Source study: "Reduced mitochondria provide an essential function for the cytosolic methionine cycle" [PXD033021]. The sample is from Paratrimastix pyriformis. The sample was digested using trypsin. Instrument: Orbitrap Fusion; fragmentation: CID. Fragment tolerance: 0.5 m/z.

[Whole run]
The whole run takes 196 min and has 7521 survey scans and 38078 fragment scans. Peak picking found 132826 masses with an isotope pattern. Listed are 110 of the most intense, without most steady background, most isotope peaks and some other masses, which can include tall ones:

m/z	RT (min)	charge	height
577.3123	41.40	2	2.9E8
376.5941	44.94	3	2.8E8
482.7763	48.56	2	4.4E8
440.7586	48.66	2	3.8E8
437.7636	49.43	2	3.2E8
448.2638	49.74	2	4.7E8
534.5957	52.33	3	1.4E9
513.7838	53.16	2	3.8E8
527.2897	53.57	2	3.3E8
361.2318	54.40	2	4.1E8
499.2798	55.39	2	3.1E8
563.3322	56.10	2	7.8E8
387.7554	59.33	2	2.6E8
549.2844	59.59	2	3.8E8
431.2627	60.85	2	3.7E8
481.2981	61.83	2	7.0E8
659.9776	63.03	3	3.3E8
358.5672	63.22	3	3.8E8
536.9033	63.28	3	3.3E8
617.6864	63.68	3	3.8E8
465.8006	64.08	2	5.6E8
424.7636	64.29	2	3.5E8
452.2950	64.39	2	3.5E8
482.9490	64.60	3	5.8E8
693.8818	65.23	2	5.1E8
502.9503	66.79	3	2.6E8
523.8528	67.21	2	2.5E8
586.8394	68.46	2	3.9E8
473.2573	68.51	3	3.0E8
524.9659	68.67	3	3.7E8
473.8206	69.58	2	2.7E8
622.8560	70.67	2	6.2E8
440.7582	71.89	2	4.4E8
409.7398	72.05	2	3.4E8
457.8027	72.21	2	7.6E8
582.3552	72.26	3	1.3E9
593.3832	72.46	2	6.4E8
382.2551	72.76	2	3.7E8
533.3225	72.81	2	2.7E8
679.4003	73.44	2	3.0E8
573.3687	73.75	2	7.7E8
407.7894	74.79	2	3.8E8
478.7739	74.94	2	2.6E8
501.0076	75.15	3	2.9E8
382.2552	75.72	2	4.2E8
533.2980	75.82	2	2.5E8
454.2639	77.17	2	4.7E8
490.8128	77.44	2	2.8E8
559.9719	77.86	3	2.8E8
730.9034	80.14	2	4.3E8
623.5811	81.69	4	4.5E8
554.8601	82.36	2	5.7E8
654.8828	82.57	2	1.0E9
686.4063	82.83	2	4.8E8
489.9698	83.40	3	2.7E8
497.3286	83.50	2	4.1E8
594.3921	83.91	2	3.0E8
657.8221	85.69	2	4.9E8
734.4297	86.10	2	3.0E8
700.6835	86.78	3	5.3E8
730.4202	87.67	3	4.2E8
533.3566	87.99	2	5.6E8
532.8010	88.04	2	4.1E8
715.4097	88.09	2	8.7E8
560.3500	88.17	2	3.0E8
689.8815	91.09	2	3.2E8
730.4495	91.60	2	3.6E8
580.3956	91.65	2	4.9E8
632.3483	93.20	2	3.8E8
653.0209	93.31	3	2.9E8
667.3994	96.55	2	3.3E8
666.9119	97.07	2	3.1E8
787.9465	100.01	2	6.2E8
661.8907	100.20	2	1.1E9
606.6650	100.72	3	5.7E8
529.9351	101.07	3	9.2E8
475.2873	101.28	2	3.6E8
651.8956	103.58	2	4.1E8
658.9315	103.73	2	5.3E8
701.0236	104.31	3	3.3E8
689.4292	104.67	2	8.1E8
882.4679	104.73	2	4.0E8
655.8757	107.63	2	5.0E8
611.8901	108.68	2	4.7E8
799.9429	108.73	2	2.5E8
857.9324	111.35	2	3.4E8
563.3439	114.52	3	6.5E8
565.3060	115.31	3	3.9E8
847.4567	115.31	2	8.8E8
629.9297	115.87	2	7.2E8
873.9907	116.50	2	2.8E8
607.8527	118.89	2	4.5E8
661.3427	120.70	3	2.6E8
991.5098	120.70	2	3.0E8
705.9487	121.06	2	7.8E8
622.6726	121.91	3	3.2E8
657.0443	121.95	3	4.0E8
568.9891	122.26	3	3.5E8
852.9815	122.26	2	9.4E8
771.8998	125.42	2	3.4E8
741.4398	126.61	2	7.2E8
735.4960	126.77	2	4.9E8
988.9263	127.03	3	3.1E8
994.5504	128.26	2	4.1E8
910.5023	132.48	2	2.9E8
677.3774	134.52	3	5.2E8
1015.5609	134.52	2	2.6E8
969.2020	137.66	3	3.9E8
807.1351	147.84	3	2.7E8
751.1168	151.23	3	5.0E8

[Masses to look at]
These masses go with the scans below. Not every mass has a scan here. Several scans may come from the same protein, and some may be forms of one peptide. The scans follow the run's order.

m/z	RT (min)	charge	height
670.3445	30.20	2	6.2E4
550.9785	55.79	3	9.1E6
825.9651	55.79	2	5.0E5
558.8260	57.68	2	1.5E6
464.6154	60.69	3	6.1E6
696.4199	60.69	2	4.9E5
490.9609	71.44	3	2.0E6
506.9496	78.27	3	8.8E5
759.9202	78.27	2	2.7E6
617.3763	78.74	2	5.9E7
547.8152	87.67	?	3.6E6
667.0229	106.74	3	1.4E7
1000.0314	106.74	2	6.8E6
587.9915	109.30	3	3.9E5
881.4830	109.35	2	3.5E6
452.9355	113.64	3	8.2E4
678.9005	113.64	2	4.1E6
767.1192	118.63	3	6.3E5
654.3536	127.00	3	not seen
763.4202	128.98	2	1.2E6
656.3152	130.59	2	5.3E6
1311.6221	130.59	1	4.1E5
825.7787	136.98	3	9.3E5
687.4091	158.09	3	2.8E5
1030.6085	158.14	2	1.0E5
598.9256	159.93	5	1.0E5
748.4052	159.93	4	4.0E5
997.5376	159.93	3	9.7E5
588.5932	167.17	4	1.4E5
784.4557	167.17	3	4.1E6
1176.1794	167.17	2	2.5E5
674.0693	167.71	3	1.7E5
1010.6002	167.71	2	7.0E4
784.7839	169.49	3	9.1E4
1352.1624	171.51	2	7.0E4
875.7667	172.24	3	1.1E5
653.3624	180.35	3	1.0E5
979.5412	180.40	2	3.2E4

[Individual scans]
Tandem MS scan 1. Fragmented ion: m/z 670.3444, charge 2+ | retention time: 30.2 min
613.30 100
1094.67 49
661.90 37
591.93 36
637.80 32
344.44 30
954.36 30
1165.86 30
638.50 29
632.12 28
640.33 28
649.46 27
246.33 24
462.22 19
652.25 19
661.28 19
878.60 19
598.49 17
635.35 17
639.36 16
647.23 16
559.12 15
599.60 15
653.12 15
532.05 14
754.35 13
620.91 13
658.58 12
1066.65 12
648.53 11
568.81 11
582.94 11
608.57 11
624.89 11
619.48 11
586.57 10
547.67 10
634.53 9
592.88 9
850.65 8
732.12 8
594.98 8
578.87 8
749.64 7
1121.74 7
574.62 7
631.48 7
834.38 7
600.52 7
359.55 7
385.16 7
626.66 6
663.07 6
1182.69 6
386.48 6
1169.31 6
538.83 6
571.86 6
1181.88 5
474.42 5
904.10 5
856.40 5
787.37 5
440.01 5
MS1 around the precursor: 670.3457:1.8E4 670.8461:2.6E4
Fragment annotation: y2+ 246.33 | b1+ 386.48 | y4+ 462.22 | b3+ 586.57 | precursor-H2O++ 661.28 | b4+ 749.64 | y6+ 754.35 | a5+ 850.65 | b5+ 878.60 | y8+ 954.36 | b7+ 1094.67 | b8+ 1165.86
Putative peptide: [TMT6plex]-RAEYESEAR
ID confidence: toss-up, 40%
Protein: F-box domain-containing protein (PAPYR_2757, A0ABQ8UQY0), if the peptide is right

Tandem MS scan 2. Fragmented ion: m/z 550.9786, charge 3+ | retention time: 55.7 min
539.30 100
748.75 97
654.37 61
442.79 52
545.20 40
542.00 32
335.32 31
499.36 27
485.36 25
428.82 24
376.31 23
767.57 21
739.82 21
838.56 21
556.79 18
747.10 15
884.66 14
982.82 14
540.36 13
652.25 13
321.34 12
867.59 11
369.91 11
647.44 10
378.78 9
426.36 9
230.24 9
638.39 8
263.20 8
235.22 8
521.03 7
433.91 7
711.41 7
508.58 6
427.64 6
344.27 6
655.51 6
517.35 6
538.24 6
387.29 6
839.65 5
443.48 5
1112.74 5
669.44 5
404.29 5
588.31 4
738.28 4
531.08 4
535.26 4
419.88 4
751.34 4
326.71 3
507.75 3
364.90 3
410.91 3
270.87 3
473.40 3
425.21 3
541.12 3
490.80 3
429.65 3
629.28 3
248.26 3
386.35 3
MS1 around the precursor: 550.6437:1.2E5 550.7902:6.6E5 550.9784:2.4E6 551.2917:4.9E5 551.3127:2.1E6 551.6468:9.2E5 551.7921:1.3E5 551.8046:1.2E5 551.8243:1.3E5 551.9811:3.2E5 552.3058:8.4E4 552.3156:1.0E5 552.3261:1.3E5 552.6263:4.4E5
Fragment annotation: b4++ 335.32 | b5-H2O++ 369.91 | y1+ 376.31 | b5++ 378.78 | b1+ 386.35 | b2-H2O+ 425.21 | b2-NH3+ 426.36 | b6++ 442.79 | b7++ 499.36 | y2+ 539.30 | precursor-H2O+++ 545.20 | b8++ or y7++ 556.79 | b9++ 638.39 | b4-NH3+ 652.25 | y3+ 654.37 | y3+ 13C 655.51 | b4+ 669.44 | y4+ 767.57 | b6+ 884.66 | b8+ 1112.74
Putative peptide: [TMT6plex]-RGPESQIDYK[TMT6plex]
ID confidence: near certain, 99%
Protein: Decapping nuclease (PAPYR_6546, A0ABQ8UGG1)

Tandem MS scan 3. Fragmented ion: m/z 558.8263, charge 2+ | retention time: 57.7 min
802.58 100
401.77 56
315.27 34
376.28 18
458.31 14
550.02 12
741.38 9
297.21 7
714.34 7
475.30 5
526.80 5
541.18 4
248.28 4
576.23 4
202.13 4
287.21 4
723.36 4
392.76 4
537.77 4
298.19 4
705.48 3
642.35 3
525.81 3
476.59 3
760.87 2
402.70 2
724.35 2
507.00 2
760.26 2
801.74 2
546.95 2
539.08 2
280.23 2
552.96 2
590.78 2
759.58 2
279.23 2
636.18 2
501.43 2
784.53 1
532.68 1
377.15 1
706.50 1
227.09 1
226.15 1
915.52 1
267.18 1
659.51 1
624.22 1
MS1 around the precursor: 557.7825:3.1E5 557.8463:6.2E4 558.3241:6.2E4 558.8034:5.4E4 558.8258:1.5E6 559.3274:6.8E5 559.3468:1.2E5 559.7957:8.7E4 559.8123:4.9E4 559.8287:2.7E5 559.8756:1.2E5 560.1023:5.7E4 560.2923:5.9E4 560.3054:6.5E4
Fragment annotation: b2+ 202.13 | a3+ 287.21 | b3-H2O+ 297.21 | b3+ 315.27 | y1+ 376.28 | y1+ 13C 377.15 | y5++ 401.77 | y2-NH3+ or y6++ 458.31 | y2+ 475.30 | b5+ 541.18 | precursor-H2O++ 550.02 | b6+ 642.35 | y4+ 705.48 | y4+ 13C 706.50 | b7-H2O+ 723.36 | b7+ 741.38 | y5+ 802.58
Putative peptide: NSLPETVK[TMT6plex]
ID confidence: near certain, 99%
Protein: Eukaryotic translation initiation factor 6 (EIF6, A0ABQ8UQ46)

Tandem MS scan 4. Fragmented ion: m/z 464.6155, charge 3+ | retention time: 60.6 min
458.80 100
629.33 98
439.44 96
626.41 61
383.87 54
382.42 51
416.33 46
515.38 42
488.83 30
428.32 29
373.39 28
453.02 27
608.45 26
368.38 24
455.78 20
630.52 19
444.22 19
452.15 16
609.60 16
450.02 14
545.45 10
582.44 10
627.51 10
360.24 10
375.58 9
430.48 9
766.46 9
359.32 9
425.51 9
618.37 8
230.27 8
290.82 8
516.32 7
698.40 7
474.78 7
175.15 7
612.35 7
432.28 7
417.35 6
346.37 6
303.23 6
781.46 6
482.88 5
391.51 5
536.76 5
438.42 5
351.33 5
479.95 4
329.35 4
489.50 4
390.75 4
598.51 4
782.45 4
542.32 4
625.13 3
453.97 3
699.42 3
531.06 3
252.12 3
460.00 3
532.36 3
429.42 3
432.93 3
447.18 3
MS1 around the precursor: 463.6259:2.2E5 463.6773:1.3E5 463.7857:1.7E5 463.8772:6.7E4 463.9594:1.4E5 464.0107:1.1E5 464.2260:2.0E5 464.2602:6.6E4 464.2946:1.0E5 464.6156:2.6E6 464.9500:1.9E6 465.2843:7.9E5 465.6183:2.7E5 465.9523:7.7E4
Fragment annotation: y1+ 175.15 | y2+ 303.23 | b1+ 329.35 | b5-H2O++ 373.39 | b5++ 382.42 | y6++ 383.87 | y3+ 416.33 | y3+ 13C 417.35 | b2+ 428.32 | b2+ 13C 429.42 | b6-H2O++ 430.48 | b6++ 439.44 | precursor-H2O+++ 458.80 | y8++ 482.88 | b7++ 488.83 | y4+ 515.38 | y4+ 13C 516.32 | y9++ 532.36 | b8++ 545.45 | b4-H2O+ 608.45 | b4+ 626.41 | b4+ 13C 627.51 | y5+ 629.33 | y5+ 13C 630.52 | y6+ 766.46
Putative peptide: [TMT6plex]-VVPTHNVLQR
ID confidence: near certain, 99%
Protein: Kinesin-associated protein 3 (PAPYR_283, A0ABQ8UZ41)

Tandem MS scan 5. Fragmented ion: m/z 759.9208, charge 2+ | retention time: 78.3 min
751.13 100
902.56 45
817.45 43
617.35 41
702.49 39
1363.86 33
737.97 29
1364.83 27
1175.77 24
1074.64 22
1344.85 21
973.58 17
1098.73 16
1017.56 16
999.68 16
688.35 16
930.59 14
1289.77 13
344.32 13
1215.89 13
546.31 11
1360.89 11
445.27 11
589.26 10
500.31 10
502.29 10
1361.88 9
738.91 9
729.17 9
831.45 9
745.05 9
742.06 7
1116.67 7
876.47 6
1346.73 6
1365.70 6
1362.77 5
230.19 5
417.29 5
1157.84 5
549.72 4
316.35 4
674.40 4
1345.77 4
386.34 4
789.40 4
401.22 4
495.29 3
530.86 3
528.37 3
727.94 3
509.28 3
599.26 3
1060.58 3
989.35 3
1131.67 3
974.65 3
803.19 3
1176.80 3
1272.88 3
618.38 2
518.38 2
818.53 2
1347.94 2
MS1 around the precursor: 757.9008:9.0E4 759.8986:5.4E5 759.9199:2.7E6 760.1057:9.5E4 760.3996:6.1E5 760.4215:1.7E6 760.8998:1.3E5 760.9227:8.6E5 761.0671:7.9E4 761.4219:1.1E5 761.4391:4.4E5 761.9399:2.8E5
Fragment annotation: a1+ 316.35 | b1+ 344.32 | y3-NH3+ 386.34 | a2+ 417.29 | b2+ 445.27 | y4+ 502.29 | a3+ 518.38 | b3-H2O+ 528.37 | b3+ 546.31 | y5+ or a4+ 589.26 | b4-H2O+ 599.26 | b4+ 617.35 | b4+ 13C 618.38 | b5+ 688.35 | y6+ 702.49 | precursor-H2O++ 751.13 | a6+ 789.40 | b6+ 817.45 | b6+ 13C 818.53 | y7+ 831.45 | y8+ 902.56 | b7+ 930.59 | y9+ 973.58 | y9+ 13C 974.65 | b8-H2O+ 999.68 | b8+ 1017.56 | y10+ 1074.64 | b9-H2O+ 1098.73 | b9+ 1116.67 | y11+ 1175.77 | y11+ 13C 1176.80 | b11+ 1344.85 | b11+ 13C 1345.77
Putative peptide: [TMT6plex]-NTTAAELSVVER
ID confidence: near certain, 99%
Protein: Eukaryotic translation initiation factor 6 (EIF6, A0ABQ8UQ46)

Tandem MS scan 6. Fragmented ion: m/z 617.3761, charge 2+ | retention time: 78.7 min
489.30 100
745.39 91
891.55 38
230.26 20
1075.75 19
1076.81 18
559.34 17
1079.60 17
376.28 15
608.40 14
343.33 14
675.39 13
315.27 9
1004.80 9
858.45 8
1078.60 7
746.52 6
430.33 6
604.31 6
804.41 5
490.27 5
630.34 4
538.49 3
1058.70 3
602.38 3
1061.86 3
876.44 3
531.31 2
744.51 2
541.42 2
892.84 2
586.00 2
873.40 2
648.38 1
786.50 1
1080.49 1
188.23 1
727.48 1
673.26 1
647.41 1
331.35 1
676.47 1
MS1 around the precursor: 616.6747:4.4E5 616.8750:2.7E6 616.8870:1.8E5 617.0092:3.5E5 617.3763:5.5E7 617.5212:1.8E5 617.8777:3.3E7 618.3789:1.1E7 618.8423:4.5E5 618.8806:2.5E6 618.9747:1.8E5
Fragment annotation: a1+ 315.27 | b1+ 343.33 | y1+ 376.28 | b2+ 430.33 | y2+ 489.30 | y2+ 13C 490.27 | a3+ 531.31 | b3+ 559.34 | a4+ 602.38 | y3+ 604.31 | precursor-H2O++ 608.40 | b4+ 630.34 | y4+ 675.39 | y4+ 13C 676.47 | b5+ 745.39 | b5+ 13C 746.52 | y5+ 804.41 | b6+ 858.45 | y6+ 891.55
Putative peptide: [TMT6plex]-LSEADLK[TMT6plex]
ID confidence: toss-up, 55%
Close rivals: [TMT6plex]-ISEADIK[TMT6plex], toss-up, 40%
Protein: Kinesin-associated protein 3 (PAPYR_283, A0ABQ8UZ41)

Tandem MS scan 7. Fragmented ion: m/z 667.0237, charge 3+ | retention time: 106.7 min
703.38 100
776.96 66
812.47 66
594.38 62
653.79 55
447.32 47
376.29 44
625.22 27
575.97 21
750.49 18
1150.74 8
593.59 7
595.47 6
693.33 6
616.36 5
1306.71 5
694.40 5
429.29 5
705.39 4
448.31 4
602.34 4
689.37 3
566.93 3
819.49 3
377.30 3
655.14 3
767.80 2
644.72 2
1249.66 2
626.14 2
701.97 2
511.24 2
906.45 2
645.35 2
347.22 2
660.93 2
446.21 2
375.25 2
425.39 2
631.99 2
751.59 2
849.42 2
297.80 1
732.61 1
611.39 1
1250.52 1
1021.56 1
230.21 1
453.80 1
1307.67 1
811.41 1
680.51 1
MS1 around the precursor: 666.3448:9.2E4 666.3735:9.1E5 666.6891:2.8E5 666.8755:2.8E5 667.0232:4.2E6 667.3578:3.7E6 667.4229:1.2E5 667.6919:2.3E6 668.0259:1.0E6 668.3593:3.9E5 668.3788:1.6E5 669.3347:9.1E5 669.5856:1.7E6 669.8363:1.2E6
Fragment annotation: y1+ 376.29 | y1+ 13C 377.30 | y2+ 447.32 | y2+ 13C 448.31 | b7++ 511.24 | b8-H2O++ 566.93 | b8++ 575.97 | y3+ 594.38 | y3+ 13C 595.47 | b9-H2O++ 616.36 | b9++ 625.22 | b10-H2O++ 644.72 | b10++ 653.79 | y4+ 693.33 | b11++ 703.38 | b4+ 705.39 | y5+ 750.49 | y5+ 13C 751.59 | b12-H2O++ 767.80 | b12++ 776.96 | b13++ 812.47 | b5+ 819.49 | b6+ 906.45 | b7+ 1021.56 | b9+ 1249.66 | b9+ 13C 1250.52 | b10+ 1306.71 | b10+ 13C 1307.67
Putative peptide: [TMT6plex]-AQFENSDEVGVFAK[TMT6plex]
ID confidence: near certain, 99%
Protein: Eukaryotic translation initiation factor 6 (EIF6, A0ABQ8UQ46)

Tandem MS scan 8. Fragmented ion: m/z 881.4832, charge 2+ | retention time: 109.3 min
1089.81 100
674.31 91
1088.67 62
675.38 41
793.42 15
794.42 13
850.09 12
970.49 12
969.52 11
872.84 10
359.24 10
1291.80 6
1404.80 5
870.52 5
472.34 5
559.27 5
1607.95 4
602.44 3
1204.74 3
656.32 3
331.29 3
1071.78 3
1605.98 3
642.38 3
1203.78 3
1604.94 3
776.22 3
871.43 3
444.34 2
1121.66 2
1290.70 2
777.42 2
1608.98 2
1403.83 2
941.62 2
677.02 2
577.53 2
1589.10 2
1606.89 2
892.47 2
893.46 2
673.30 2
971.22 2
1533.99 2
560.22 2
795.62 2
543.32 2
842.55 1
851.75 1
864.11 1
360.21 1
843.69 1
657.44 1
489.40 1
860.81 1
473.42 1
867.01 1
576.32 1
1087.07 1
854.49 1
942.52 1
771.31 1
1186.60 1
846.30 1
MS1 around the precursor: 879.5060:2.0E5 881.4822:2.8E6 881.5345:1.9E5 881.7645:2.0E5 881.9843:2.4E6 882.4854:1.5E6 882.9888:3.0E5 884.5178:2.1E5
Fragment annotation: a1+ 331.29 | b1+ 359.24 | b1+ 13C 360.21 | a2+ 444.34 | b2+ 472.34 | b2+ 13C 473.42 | b3+ 559.27 | b3+ 13C 560.22 | y11++ 602.44 | b4-H2O+ 656.32 | b4-H2O+ 13C 657.44 | b4+ 674.31 | b4+ 13C 675.38 | y7+ 793.42 | b6+ 870.52 | b6+ 13C 871.43 | precursor-H2O++ 872.84 | a7+ 941.62 | b7+ 969.52 | y10+ 1088.67 | y11+ 1203.78 | y12+ 1290.70 | y13+ 1403.83
Putative peptide: [TMT6plex]-ELSDPVVPASSYLR
ID confidence: near certain, 99%
Protein: Rho GTPase activation protein (PAPYR_9731, A0ABQ8UBS4)

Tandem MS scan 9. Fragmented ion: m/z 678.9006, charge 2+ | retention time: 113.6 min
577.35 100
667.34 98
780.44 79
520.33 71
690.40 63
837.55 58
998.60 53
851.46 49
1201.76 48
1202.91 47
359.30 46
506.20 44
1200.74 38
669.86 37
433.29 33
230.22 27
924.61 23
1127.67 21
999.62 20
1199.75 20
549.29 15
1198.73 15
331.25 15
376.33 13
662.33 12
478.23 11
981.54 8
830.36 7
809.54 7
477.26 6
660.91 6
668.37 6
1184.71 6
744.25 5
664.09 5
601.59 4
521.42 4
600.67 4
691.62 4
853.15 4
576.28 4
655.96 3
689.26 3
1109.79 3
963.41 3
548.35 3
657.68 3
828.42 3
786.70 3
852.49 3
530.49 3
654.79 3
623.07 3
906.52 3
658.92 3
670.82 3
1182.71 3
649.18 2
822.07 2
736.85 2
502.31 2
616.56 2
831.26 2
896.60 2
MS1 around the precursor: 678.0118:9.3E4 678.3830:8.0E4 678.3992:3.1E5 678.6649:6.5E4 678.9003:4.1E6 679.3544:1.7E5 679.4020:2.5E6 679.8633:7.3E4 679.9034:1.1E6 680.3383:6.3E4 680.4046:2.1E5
Fragment annotation: a1+ 331.25 | b1+ 359.30 | y1+ 376.33 | y2+ 433.29 | a2+ 478.23 | y3-H2O+ 502.31 | b2+ 506.20 | y3+ 520.33 | y3+ 13C 521.42 | a3+ 549.29 | b3+ 577.35 | a4+ 662.33 | y4+ 667.34 | y4+ 13C 668.37 | precursor-H2O++ 669.86 | b4+ 690.40 | y5+ 780.44 | a5+ 809.54 | b5+ 837.55 | y6+ 851.46 | y6+ 13C 852.49 | a6+ 896.60 | b6-H2O+ 906.52 | b6+ 924.61 | b7-H2O+ 963.41 | y7+ 998.60 | y7+ 13C 999.62
Putative peptide: [TMT6plex]-EFALFSGK[TMT6plex]
ID confidence: near certain, 99%
Protein: Kinesin-associated protein 3 (PAPYR_283, A0ABQ8UZ41)

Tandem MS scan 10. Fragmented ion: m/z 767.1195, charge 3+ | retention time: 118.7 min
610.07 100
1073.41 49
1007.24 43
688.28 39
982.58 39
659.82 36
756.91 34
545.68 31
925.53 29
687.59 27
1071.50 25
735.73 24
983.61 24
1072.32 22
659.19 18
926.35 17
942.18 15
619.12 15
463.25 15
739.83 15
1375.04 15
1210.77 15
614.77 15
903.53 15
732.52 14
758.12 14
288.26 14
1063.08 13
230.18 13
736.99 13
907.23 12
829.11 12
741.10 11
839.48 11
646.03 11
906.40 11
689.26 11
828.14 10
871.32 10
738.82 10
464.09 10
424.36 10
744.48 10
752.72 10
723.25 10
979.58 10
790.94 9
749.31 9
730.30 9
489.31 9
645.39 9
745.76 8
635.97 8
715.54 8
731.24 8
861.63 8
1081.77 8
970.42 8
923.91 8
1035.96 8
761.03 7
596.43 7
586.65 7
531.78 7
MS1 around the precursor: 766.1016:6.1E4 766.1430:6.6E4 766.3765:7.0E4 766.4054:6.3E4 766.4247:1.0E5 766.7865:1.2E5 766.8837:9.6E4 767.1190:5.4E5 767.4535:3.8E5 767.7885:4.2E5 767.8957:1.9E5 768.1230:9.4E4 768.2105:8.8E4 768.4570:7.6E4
Fragment annotation: y2+ 288.26 | b3++ 424.36 | y9++ 463.25 | b5++ 545.68 | b6++ 610.07 | b7++ 659.82 | b8++ 688.28 | b12++ 871.32 | y9+ 925.53 | y9+ 13C 926.35 | b14++ 942.18 | y10+ 982.58 | y10+ 13C 983.61 | b16++ 1063.08 | y11+ 1081.77 | y12+ 1210.77 | b8+ 1375.04
Putative peptide: [TMT6plex]-IFK[TMT6plex]LEEVGPPTAAAELR
ID confidence: near certain, 99%
Protein: Eukaryotic translation initiation factor 6 (EIF6, A0ABQ8UQ46)

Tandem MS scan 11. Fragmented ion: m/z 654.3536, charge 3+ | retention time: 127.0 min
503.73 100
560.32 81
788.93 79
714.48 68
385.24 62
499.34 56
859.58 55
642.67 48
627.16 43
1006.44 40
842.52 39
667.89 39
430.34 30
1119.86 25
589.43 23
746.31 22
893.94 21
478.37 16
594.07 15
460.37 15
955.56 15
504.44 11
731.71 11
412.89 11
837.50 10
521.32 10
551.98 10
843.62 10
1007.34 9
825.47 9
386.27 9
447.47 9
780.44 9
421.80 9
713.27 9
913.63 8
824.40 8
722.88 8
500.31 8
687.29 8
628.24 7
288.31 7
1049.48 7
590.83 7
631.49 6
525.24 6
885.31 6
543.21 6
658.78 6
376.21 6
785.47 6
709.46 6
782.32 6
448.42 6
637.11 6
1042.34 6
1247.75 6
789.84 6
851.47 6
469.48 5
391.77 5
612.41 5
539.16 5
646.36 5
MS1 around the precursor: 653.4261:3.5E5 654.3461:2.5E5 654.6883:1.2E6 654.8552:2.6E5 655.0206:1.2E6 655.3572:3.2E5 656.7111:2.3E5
Fragment annotation: y2+ 288.31 | y3+ 385.24 | y3+ 13C 386.27 | y7-H2O++ 412.89 | y7++ 421.80 | b6++ 430.34 | y8-H2O++ 469.48 | y8++ 478.37 | y4+ 499.34 | y4+ 13C 500.31 | b7++ 503.73 | y9++ 551.98 | b3+ or b8++ 560.32 | y5+ 627.16 | y5+ 13C 628.24 | b4+ 631.49 | b10++ 667.89 | y6+ 714.48 | b11-H2O++ 722.88 | b11++ 731.71 | b5+ 746.31 | b12++ 788.93 | y7-NH3+ 825.47 | b13++ 837.50 | y7+ 842.52 | y7+ 13C 843.62 | b6+ 859.58 | b14++ 893.94 | y8+ 955.56 | b7+ 1006.44 | b7+ 13C 1007.34 | b8+ 1119.86 | b9+ 1247.75
Putative peptide: [TMT6plex]-C[Carbamidomethyl]VAADLFLQSQNPLR
ID confidence: near certain, 99%
Protein: Kinesin-associated protein 3 (PAPYR_283, A0ABQ8UZ41)

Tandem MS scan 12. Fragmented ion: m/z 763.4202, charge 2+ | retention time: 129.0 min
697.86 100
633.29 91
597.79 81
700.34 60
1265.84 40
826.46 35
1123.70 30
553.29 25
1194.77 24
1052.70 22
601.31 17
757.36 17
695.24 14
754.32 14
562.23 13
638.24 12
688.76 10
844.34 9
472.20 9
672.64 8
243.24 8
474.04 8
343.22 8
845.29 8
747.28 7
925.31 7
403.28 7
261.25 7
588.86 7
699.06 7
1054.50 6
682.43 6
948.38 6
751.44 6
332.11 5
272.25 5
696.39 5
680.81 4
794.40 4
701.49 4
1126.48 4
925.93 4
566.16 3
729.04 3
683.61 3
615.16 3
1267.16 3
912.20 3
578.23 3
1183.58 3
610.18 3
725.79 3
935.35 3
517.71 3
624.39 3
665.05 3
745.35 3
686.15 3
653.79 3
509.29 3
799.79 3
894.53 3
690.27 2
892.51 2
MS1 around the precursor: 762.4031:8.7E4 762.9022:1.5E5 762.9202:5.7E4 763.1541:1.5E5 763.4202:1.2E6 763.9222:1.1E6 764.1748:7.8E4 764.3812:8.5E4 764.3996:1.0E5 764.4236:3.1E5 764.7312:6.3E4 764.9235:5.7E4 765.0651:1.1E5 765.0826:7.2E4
Fragment annotation: y2-H2O+ 243.24 | y2+ 261.25 | y3+ 332.11 | b1+ 343.22 | y4+ 403.28 | b2+ 472.20 | y5+ 474.04 | b3+ 601.31 | y7+ or a4+ 672.64 | b4-H2O+ 682.43 | b4-H2O+ 13C 683.61 | b4+ 700.34 | b4+ 13C 701.49 | y8-H2O+ 751.44 | precursor-H2O++ 754.32 | b5+ 757.36 | y9+ 826.46 | b8+ 1052.70 | y11+ 1054.50 | b9+ 1123.70 | y12+ 1183.58 | b10+ 1194.77 | b11+ 1265.84
Putative peptide: [TMT6plex]-LEEVGPPTAAAEL
ID confidence: near certain, 99%
Protein: Eukaryotic translation initiation factor 6 (EIF6, A0ABQ8UQ46)

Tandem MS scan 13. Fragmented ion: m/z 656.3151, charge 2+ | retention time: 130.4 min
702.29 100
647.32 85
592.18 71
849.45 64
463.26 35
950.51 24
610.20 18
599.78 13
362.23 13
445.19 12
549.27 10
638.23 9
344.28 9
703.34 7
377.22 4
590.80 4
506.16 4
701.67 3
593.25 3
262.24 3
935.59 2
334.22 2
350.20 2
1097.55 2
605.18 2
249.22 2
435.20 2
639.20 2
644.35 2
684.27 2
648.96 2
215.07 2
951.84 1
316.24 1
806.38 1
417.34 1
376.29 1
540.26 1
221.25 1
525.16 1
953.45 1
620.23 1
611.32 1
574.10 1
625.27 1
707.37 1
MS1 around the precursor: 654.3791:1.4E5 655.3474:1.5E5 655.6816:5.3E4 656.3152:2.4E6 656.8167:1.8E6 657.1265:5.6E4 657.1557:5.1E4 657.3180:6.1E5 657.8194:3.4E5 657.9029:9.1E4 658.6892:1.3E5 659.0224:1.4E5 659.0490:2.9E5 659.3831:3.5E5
Fragment annotation: y2+ 262.24 | a3+ 334.22 | b3-H2O+ 344.28 | b3+ 362.23 | y3+ 377.22 | b4-H2O+ 445.19 | b4+ 463.26 | y4+ 506.16 | y9++ 549.27 | y10-H2O++ 590.80 | y10++ 599.78 | y5+ 605.18 | b5+ 610.20 | b5+ 13C 611.32 | precursor-H2O++ 647.32 | y6+ 702.29 | y6+ 13C 703.34 | b6+ 707.37 | y7+ 849.45 | b8+ 935.59 | y8+ 950.51 | y9+ 1097.55
Putative peptide: [Acetyl]-ATFTFPVEDSR
ID confidence: near certain, 99%
Protein: Decapping nuclease (PAPYR_6546, A0ABQ8UGG1)

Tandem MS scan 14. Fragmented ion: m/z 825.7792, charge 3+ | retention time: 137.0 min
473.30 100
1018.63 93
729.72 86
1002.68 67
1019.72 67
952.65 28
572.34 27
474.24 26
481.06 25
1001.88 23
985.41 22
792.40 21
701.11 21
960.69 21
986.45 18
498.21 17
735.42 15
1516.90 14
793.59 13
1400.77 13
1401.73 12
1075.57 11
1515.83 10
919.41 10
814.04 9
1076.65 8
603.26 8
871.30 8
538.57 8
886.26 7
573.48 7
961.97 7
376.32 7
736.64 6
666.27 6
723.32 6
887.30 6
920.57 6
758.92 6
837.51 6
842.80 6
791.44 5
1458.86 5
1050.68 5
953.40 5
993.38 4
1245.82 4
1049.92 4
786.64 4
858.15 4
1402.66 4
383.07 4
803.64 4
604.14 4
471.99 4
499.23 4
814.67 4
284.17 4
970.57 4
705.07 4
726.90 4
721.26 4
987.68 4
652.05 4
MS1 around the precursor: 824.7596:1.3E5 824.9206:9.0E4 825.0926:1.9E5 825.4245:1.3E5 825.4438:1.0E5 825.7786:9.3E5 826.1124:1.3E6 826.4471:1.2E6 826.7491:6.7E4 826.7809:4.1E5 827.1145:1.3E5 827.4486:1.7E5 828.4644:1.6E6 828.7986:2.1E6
Fragment annotation: y1+ 376.32 | y2+ 473.30 | y2+ 13C 474.24 | y7++ 481.06 | y3+ 572.34 | y3+ 13C 573.48 | b11++ 701.11 | y12++ 729.72 | y4+ 735.42 | b5+ 791.44 | y5+ 792.40 | y5+ 13C 793.59 | b15++ 871.30 | b6+ 919.41 | b6+ 13C 920.57 | b16++ 952.65 | y7+ 960.69 | b17++ 1001.88 | y17++ 1002.68 | b7+ 1018.63 | b7+ 13C 1019.72 | y8+ 1075.57 | y8+ 13C 1076.65 | b11+ 1400.77 | b11+ 13C 1401.73 | b12+ 1515.83
Putative peptide: [TMT6plex]-EIDGFQVPEGVDPAGYVPK[TMT6plex]
ID confidence: near certain, 99%
Protein: Decapping nuclease (PAPYR_6546, A0ABQ8UGG1)

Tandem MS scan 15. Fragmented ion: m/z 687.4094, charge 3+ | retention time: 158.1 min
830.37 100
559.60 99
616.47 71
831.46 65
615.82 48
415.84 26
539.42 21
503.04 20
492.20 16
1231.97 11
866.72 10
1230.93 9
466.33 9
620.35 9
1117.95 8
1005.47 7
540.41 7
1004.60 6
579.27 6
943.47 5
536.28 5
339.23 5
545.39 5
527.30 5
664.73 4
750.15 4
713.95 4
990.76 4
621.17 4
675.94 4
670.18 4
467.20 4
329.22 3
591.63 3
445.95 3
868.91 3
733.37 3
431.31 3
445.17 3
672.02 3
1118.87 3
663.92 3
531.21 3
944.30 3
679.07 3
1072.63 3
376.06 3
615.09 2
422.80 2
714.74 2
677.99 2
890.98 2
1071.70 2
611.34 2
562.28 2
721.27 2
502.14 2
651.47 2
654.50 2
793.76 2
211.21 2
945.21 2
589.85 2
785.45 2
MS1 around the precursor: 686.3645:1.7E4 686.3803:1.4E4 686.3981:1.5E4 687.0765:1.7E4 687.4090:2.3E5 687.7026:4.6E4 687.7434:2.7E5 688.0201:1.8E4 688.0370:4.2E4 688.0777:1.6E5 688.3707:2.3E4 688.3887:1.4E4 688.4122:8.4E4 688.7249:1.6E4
Fragment annotation: y3+ 329.22 | y7++ 415.84 | y4+ 492.20 | b8++ 503.04 | b3+ 539.42 | b3+ 13C 540.41 | b9++ 559.60 | b10++ 615.82 | y5+ 620.35 | y5+ 13C 621.17 | y7+ 830.37 | y7+ 13C 831.46 | b14++ 866.72 | b8+ 1004.60 | b9+ 1117.95 | b9+ 13C 1118.87 | b10+ 1230.93
Putative peptide: [TMT6plex]-LPVPPGVDLIPLQYPGR
ID confidence: near certain, 99%
Protein: Gramicidin dehydrogenase (PAPYR_3926, A0ABQ8UR83)

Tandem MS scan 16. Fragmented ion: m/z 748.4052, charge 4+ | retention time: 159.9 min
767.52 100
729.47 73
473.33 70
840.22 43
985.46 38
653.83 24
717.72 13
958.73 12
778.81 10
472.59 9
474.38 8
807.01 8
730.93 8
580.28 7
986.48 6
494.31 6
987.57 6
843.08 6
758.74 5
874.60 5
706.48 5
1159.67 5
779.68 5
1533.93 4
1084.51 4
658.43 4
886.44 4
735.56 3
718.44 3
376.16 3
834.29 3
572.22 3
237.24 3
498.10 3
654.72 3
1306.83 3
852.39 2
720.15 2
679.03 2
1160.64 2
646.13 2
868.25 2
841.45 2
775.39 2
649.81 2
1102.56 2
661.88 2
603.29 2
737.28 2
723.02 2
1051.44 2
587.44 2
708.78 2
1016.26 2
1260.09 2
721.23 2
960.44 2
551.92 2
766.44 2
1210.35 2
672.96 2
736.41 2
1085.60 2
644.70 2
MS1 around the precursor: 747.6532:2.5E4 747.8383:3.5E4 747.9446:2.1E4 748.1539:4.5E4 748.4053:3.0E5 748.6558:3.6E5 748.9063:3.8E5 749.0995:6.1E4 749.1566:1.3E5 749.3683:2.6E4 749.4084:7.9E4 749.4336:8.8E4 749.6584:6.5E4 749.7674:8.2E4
Compared with scan 14, this peptide measures about 515.28 Da heavier. The peaks in common include scan 14's y2+, y4+ and y12++. Shifted by that mass, divided by the ion's charge: that scan's b5+ to 1306.83 (b10+ here), b7+ to 1533.93 (b12+ here), b11++ to 958.73 (b16++ here).
Fragment annotation: y2++ 237.24 | y2+ 473.33 | y2+ 13C 474.38 | b3+ 587.44 | b10++ 653.83 | b4+ 658.43 | y4-NH3+ 718.44 | y12++ 729.47 | y4+ 735.56 | y4+ 13C 736.41 | b12++ 767.52 | y13++ 778.81 | b13-H2O++ 807.01 | y14++ 843.08 | b6+ 874.60 | b16++ 958.73 | b8+ 1102.56 | b9+ 1159.67 | b9+ 13C 1160.64 | b10+ 1306.83 | b12+ 1533.93
Putative peptide: [TMT6plex]-ILMASEIDGFQVPEGVDPAGYVPK[TMT6plex]
ID confidence: near certain, 99%
Protein: Decapping nuclease (PAPYR_6546, A0ABQ8UGG1)

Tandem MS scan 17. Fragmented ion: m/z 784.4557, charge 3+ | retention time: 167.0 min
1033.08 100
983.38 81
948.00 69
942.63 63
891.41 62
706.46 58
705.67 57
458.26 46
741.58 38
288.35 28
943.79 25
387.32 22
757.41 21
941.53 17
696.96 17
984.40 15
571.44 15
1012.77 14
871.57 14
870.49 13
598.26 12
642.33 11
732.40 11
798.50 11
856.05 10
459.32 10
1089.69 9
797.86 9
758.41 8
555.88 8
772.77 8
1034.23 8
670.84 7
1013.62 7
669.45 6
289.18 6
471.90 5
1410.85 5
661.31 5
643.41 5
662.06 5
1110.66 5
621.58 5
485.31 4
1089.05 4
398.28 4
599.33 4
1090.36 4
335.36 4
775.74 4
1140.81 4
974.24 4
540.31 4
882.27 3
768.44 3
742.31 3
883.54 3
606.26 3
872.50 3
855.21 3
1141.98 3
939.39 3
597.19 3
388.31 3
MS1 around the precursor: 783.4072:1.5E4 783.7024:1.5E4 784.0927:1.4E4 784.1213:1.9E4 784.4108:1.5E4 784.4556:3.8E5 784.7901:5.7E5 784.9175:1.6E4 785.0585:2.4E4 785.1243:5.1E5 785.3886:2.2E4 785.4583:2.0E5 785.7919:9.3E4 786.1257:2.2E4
Fragment annotation: y2+ 288.35 | y3+ 387.32 | y3+ 13C 388.31 | y4+ 458.26 | y4+ 13C 459.32 | b3+ 485.31 | y5+ 571.44 | b4+ 598.26 | b4+ 13C 599.33 | b11++ 606.26 | y12++ 621.58 | y6+ 642.33 | y6+ 13C 643.41 | b5+ 669.45 | y14++ 705.67 | b14++ 741.58 | y7+ 757.41 | y7+ 13C 758.41 | b15++ 797.86 | y8+ 870.49 | b7+ 871.57 | b7+ 13C 872.50 | b17++ 891.41 | y9+ 941.53 | b8+ 942.63 | b8+ 13C 943.79 | b18++ 948.00 | b19-H2O++ 974.24 | b19++ 983.38 | y10+ 1012.77 | y10+ 13C 1013.62 | b20++ 1033.08 | b21++ 1089.05 | b10+ 1110.66 | y11+ 1140.81 | y11+ 13C 1141.98 | b13+ 1410.85
Putative peptide: [TMT6plex]-AALIASDAPATQAALDALAVLR
ID confidence: near certain, 99%
Protein: Kinesin-associated protein 3 (PAPYR_283, A0ABQ8UZ41)

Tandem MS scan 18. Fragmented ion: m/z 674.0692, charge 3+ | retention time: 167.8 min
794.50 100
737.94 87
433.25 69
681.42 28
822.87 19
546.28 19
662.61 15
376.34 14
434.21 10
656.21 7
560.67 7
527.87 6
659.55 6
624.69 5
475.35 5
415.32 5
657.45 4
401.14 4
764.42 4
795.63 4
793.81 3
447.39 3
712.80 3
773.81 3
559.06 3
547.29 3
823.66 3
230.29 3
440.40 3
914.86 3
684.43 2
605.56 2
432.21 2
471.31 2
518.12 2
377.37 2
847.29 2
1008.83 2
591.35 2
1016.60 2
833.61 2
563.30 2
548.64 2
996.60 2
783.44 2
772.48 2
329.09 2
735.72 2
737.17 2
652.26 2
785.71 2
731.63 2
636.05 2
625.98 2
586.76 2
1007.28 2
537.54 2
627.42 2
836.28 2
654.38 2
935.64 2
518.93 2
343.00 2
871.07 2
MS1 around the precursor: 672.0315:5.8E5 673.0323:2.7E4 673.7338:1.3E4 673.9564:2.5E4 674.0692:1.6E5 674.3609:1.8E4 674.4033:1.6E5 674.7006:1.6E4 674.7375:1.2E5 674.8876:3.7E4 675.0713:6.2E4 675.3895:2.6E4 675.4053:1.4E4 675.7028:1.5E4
Fragment annotation: y1+ 376.34 | y2-H2O+ 415.32 | y2+ 433.25 | y2+ 13C 434.21 | y3+ 546.28 | y3+ 13C 547.29 | a3+ 591.35 | y4+ 659.55 | b9++ 681.42 | b10++ 737.94 | b11++ 794.50 | y12++ or b12++ 822.87
Putative peptide: [TMT6plex]-FLEMEQLQLILGK[TMT6plex]
ID confidence: near certain, 99%
Protein: Kinesin-associated protein 3 (PAPYR_283, A0ABQ8UZ41)

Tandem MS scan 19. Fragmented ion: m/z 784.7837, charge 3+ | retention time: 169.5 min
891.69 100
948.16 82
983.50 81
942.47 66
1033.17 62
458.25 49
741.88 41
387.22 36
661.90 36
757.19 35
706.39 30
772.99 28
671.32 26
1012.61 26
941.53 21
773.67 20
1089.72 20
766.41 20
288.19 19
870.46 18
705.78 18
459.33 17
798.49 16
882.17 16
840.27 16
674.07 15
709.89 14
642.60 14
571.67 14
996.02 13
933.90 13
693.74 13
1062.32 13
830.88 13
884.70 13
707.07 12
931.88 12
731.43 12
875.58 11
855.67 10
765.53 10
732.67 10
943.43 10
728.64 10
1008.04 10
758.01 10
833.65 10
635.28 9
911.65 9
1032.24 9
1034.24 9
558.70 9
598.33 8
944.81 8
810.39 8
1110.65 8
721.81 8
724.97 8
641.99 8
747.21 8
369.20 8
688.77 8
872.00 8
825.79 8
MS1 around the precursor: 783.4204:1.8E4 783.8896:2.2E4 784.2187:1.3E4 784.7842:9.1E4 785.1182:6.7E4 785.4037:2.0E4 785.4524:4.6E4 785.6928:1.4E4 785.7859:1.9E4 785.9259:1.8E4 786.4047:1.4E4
Fragment annotation: y2+ 288.19 | y3-H2O+ 369.20 | y3+ 387.22 | y4+ 458.25 | y4+ 13C 459.33 | b4+ 598.33 | b12-H2O++ 661.90 | b12++ 671.32 | y14++ 705.78 | b14++ or y15++ 741.88 | b15++ 798.49 | y8+ 870.46 | b17++ 891.69 | y9+ 941.53 | b8+ 942.47 | b8+ 13C 943.43 | b18++ 948.16 | b19++ 983.50 | y10+ 1012.61 | b20++ 1033.17 | b21++ 1089.72 | b10+ 1110.65
Putative peptide: [TMT6plex]-AALIASDAPATQ[Deamidated]AALDALAVLR
ID confidence: long shot, 25%
Protein: Kinesin-associated protein 3 (PAPYR_283, A0ABQ8UZ41), if the peptide is right

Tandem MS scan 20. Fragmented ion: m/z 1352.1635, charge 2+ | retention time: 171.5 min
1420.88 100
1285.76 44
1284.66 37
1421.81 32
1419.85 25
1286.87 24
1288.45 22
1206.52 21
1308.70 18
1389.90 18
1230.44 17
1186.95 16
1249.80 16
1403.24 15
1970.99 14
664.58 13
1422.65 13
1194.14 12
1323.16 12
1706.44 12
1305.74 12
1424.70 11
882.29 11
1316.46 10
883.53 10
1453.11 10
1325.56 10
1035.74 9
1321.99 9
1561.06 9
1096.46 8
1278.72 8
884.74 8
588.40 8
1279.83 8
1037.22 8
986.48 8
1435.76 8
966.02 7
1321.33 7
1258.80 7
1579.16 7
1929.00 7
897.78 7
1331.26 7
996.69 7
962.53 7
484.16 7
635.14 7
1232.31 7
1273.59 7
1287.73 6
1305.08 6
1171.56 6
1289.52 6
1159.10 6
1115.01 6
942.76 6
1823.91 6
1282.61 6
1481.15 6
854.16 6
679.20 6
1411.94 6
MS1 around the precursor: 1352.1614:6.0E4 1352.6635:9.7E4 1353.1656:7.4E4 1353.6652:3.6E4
Fragment annotation: b4+ 664.58 | b6+ 882.29 | y9+ 1035.74 | b10+ 1284.66 | y12-NH3+ 1305.74 | y13+ 1419.85 | a12+ 1424.70 | b12-NH3+ 1435.76
Putative peptide: [TMT6plex]-GFTEAFTEGDPASELSTFLAPMR
ID confidence: likely, 75%
Protein: Decapping nuclease (PAPYR_6546, A0ABQ8UGG1), if the peptide is right

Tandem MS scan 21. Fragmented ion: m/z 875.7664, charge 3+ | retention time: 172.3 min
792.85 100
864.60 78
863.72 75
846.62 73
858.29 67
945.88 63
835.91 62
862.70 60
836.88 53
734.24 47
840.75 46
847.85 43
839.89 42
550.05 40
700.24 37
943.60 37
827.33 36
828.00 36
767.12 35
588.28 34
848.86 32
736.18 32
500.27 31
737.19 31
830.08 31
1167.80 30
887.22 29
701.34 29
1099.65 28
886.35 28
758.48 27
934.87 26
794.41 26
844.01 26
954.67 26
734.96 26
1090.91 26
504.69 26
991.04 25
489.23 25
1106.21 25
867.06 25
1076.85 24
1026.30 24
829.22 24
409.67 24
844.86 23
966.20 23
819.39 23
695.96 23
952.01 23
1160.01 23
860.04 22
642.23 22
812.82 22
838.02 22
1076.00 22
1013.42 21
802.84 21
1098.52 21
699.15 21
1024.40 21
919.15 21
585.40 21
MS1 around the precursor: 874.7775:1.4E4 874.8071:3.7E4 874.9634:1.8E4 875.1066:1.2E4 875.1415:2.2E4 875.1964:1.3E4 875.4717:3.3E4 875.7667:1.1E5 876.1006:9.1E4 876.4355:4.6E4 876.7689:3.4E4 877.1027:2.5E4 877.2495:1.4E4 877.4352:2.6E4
Fragment annotation: b3+ 489.23 | b4+ 588.28 | b12++ 642.23 | b13++ 700.24 | y7+ 736.18 | b6+ 758.48 | b14++ 792.85 | b8+ 886.35 | b17++ 945.88 | y10-NH3+ 1024.40 | b10+ 1098.52 | b21++ 1167.80
Putative peptide: [TMT6plex]-GSDVIGAGLVANDWSAFC[Carbamidomethyl]GLNTTA
ID confidence: very likely, 90%
Protein: Eukaryotic translation initiation factor 6 (EIF6, A0ABQ8UQ46)

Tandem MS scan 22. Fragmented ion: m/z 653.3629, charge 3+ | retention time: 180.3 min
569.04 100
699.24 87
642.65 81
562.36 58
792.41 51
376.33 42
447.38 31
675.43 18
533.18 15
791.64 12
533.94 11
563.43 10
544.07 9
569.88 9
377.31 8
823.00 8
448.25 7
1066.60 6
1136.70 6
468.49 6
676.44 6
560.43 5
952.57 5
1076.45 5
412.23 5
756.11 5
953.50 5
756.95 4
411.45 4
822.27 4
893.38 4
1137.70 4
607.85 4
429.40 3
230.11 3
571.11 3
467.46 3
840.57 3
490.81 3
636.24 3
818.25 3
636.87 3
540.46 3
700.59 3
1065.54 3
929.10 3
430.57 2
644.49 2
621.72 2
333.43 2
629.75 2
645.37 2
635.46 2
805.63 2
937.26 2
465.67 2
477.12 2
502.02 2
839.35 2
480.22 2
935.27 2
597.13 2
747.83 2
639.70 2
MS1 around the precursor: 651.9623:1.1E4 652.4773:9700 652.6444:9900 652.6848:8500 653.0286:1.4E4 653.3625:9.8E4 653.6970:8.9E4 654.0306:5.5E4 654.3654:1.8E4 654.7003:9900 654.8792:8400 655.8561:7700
Fragment annotation: y1+ 376.33 | y1+ 13C 377.31 | y2-H2O+ 429.40 | y2+ 447.38 | y2+ 13C 448.25 | b7++ 533.18 | y3+ 562.36 | y3+ 13C 563.43 | b8++ 569.04 | b9++ 642.65 | y4+ 675.43 | y4+ 13C 676.44 | b10++ 699.24 | b5+ 839.35 | b6+ 952.57 | b7+ 1065.54 | b8+ 1136.70 | b8+ 13C 1137.70
Putative peptide: [TMT6plex]-DFEMSLLAFLDAK[TMT6plex]
ID confidence: near certain, 99%
Protein: Rho GTPase activation protein (PAPYR_9731, A0ABQ8UBS4)

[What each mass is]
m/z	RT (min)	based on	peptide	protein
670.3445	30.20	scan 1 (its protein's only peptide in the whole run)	[TMT6plex]-RAEYESEAR (only a guess)	F-box domain-containing protein (A0ABQ8UQY0), if the peptide is right (rests on one peptide)
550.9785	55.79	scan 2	[TMT6plex]-RGPESQIDYK[TMT6plex]	Decapping nuclease (A0ABQ8UGG1)
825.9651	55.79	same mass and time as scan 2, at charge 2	[TMT6plex]-RGPESQIDYK[TMT6plex]	Decapping nuclease (A0ABQ8UGG1)
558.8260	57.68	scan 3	NSLPETVK[TMT6plex]	EIF6
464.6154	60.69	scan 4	[TMT6plex]-VVPTHNVLQR	Kinesin-associated protein 3 (A0ABQ8UZ41)
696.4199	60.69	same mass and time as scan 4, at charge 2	[TMT6plex]-VVPTHNVLQR	Kinesin-associated protein 3 (A0ABQ8UZ41)
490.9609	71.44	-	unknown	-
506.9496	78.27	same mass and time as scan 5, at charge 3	[TMT6plex]-NTTAAELSVVER	EIF6
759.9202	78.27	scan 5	[TMT6plex]-NTTAAELSVVER	EIF6
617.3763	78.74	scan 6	[TMT6plex]-LSEADLK[TMT6plex] (I or L uncertain)	Kinesin-associated protein 3 (A0ABQ8UZ41)
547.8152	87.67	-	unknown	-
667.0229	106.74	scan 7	[TMT6plex]-AQFENSDEVGVFAK[TMT6plex]	EIF6
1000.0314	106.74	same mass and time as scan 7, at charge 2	[TMT6plex]-AQFENSDEVGVFAK[TMT6plex]	EIF6
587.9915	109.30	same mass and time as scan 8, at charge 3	[TMT6plex]-ELSDPVVPASSYLR	Rho GTPase activation protein (A0ABQ8UBS4)
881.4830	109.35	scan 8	[TMT6plex]-ELSDPVVPASSYLR	Rho GTPase activation protein (A0ABQ8UBS4)
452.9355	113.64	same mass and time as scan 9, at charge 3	[TMT6plex]-EFALFSGK[TMT6plex]	Kinesin-associated protein 3 (A0ABQ8UZ41)
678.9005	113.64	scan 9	[TMT6plex]-EFALFSGK[TMT6plex]	Kinesin-associated protein 3 (A0ABQ8UZ41)
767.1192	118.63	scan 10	[TMT6plex]-IFK[TMT6plex]LEEVGPPTAAAELR	EIF6
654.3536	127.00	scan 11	[TMT6plex]-C[Carbamidomethyl]VAADLFLQSQNPLR	Kinesin-associated protein 3 (A0ABQ8UZ41)
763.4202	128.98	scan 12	[TMT6plex]-LEEVGPPTAAAEL	EIF6
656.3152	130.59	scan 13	[Acetyl]-ATFTFPVEDSR	Decapping nuclease (A0ABQ8UGG1)
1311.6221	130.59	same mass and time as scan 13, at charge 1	[Acetyl]-ATFTFPVEDSR	Decapping nuclease (A0ABQ8UGG1)
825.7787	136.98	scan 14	[TMT6plex]-EIDGFQVPEGVDPAGYVPK[TMT6plex]	Decapping nuclease (A0ABQ8UGG1)
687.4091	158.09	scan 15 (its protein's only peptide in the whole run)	[TMT6plex]-LPVPPGVDLIPLQYPGR	Gramicidin dehydrogenase (A0ABQ8UR83) (rests on one peptide)
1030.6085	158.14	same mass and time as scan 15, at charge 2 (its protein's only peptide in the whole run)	[TMT6plex]-LPVPPGVDLIPLQYPGR	Gramicidin dehydrogenase (A0ABQ8UR83) (rests on one peptide)
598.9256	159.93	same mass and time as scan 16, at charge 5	[TMT6plex]-ILMASEIDGFQVPEGVDPAGYVPK[TMT6plex]	Decapping nuclease (A0ABQ8UGG1)
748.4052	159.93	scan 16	[TMT6plex]-ILMASEIDGFQVPEGVDPAGYVPK[TMT6plex]	Decapping nuclease (A0ABQ8UGG1)
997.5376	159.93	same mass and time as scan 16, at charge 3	[TMT6plex]-ILMASEIDGFQVPEGVDPAGYVPK[TMT6plex]	Decapping nuclease (A0ABQ8UGG1)
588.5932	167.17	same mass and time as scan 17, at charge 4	[TMT6plex]-AALIASDAPATQAALDALAVLR	Kinesin-associated protein 3 (A0ABQ8UZ41)
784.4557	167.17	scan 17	[TMT6plex]-AALIASDAPATQAALDALAVLR	Kinesin-associated protein 3 (A0ABQ8UZ41)
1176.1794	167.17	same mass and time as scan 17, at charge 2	[TMT6plex]-AALIASDAPATQAALDALAVLR	Kinesin-associated protein 3 (A0ABQ8UZ41)
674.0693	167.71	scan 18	[TMT6plex]-FLEMEQLQLILGK[TMT6plex]	Kinesin-associated protein 3 (A0ABQ8UZ41)
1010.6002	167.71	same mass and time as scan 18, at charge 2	[TMT6plex]-FLEMEQLQLILGK[TMT6plex]	Kinesin-associated protein 3 (A0ABQ8UZ41)
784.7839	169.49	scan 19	[TMT6plex]-AALIASDAPATQ[Deamidated]AALDALAVLR (only a guess)	Kinesin-associated protein 3 (A0ABQ8UZ41), if the peptide is right
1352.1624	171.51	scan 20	[TMT6plex]-GFTEAFTEGDPASELSTFLAPMR (uncertain)	Decapping nuclease (A0ABQ8UGG1), if the peptide is right
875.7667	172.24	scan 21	[TMT6plex]-GSDVIGAGLVANDWSAFC[Carbamidomethyl]GLNTTA	EIF6
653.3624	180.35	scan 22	[TMT6plex]-DFEMSLLAFLDAK[TMT6plex]	Rho GTPase activation protein (A0ABQ8UBS4)
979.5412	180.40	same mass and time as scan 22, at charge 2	[TMT6plex]-DFEMSLLAFLDAK[TMT6plex]	Rho GTPase activation protein (A0ABQ8UBS4)

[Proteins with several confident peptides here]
- Scans 2, 13, 14 and 16: 4 peptides of Decapping nuclease (PAPYR_6546, A0ABQ8UGG1). These scans cover residues 2-12, 14-23 and 202-225 of its 524 residues. Scan 20 may belong here too.
- Scans 3, 5, 7, 10, 12 and 21: 6 peptides of Eukaryotic translation initiation factor 6 (EIF6, A0ABQ8UQ46). These scans cover residues 5-18, 85-92 and 188-236 of its 243 residues.
- Scans 4, 6, 9, 11, 17 and 18: 6 peptides of Kinesin-associated protein 3 (PAPYR_283, A0ABQ8UZ41). These scans cover residues 294-316, 374-395, 558-564, 601-610 and 689-701 of its 1689 residues. Scan 19 may belong here too.
- Scans 8 and 22: 2 peptides of Rho GTPase activation protein (PAPYR_9731, A0ABQ8UBS4). These scans cover residues 258-270 and 422-435 of its 561 residues.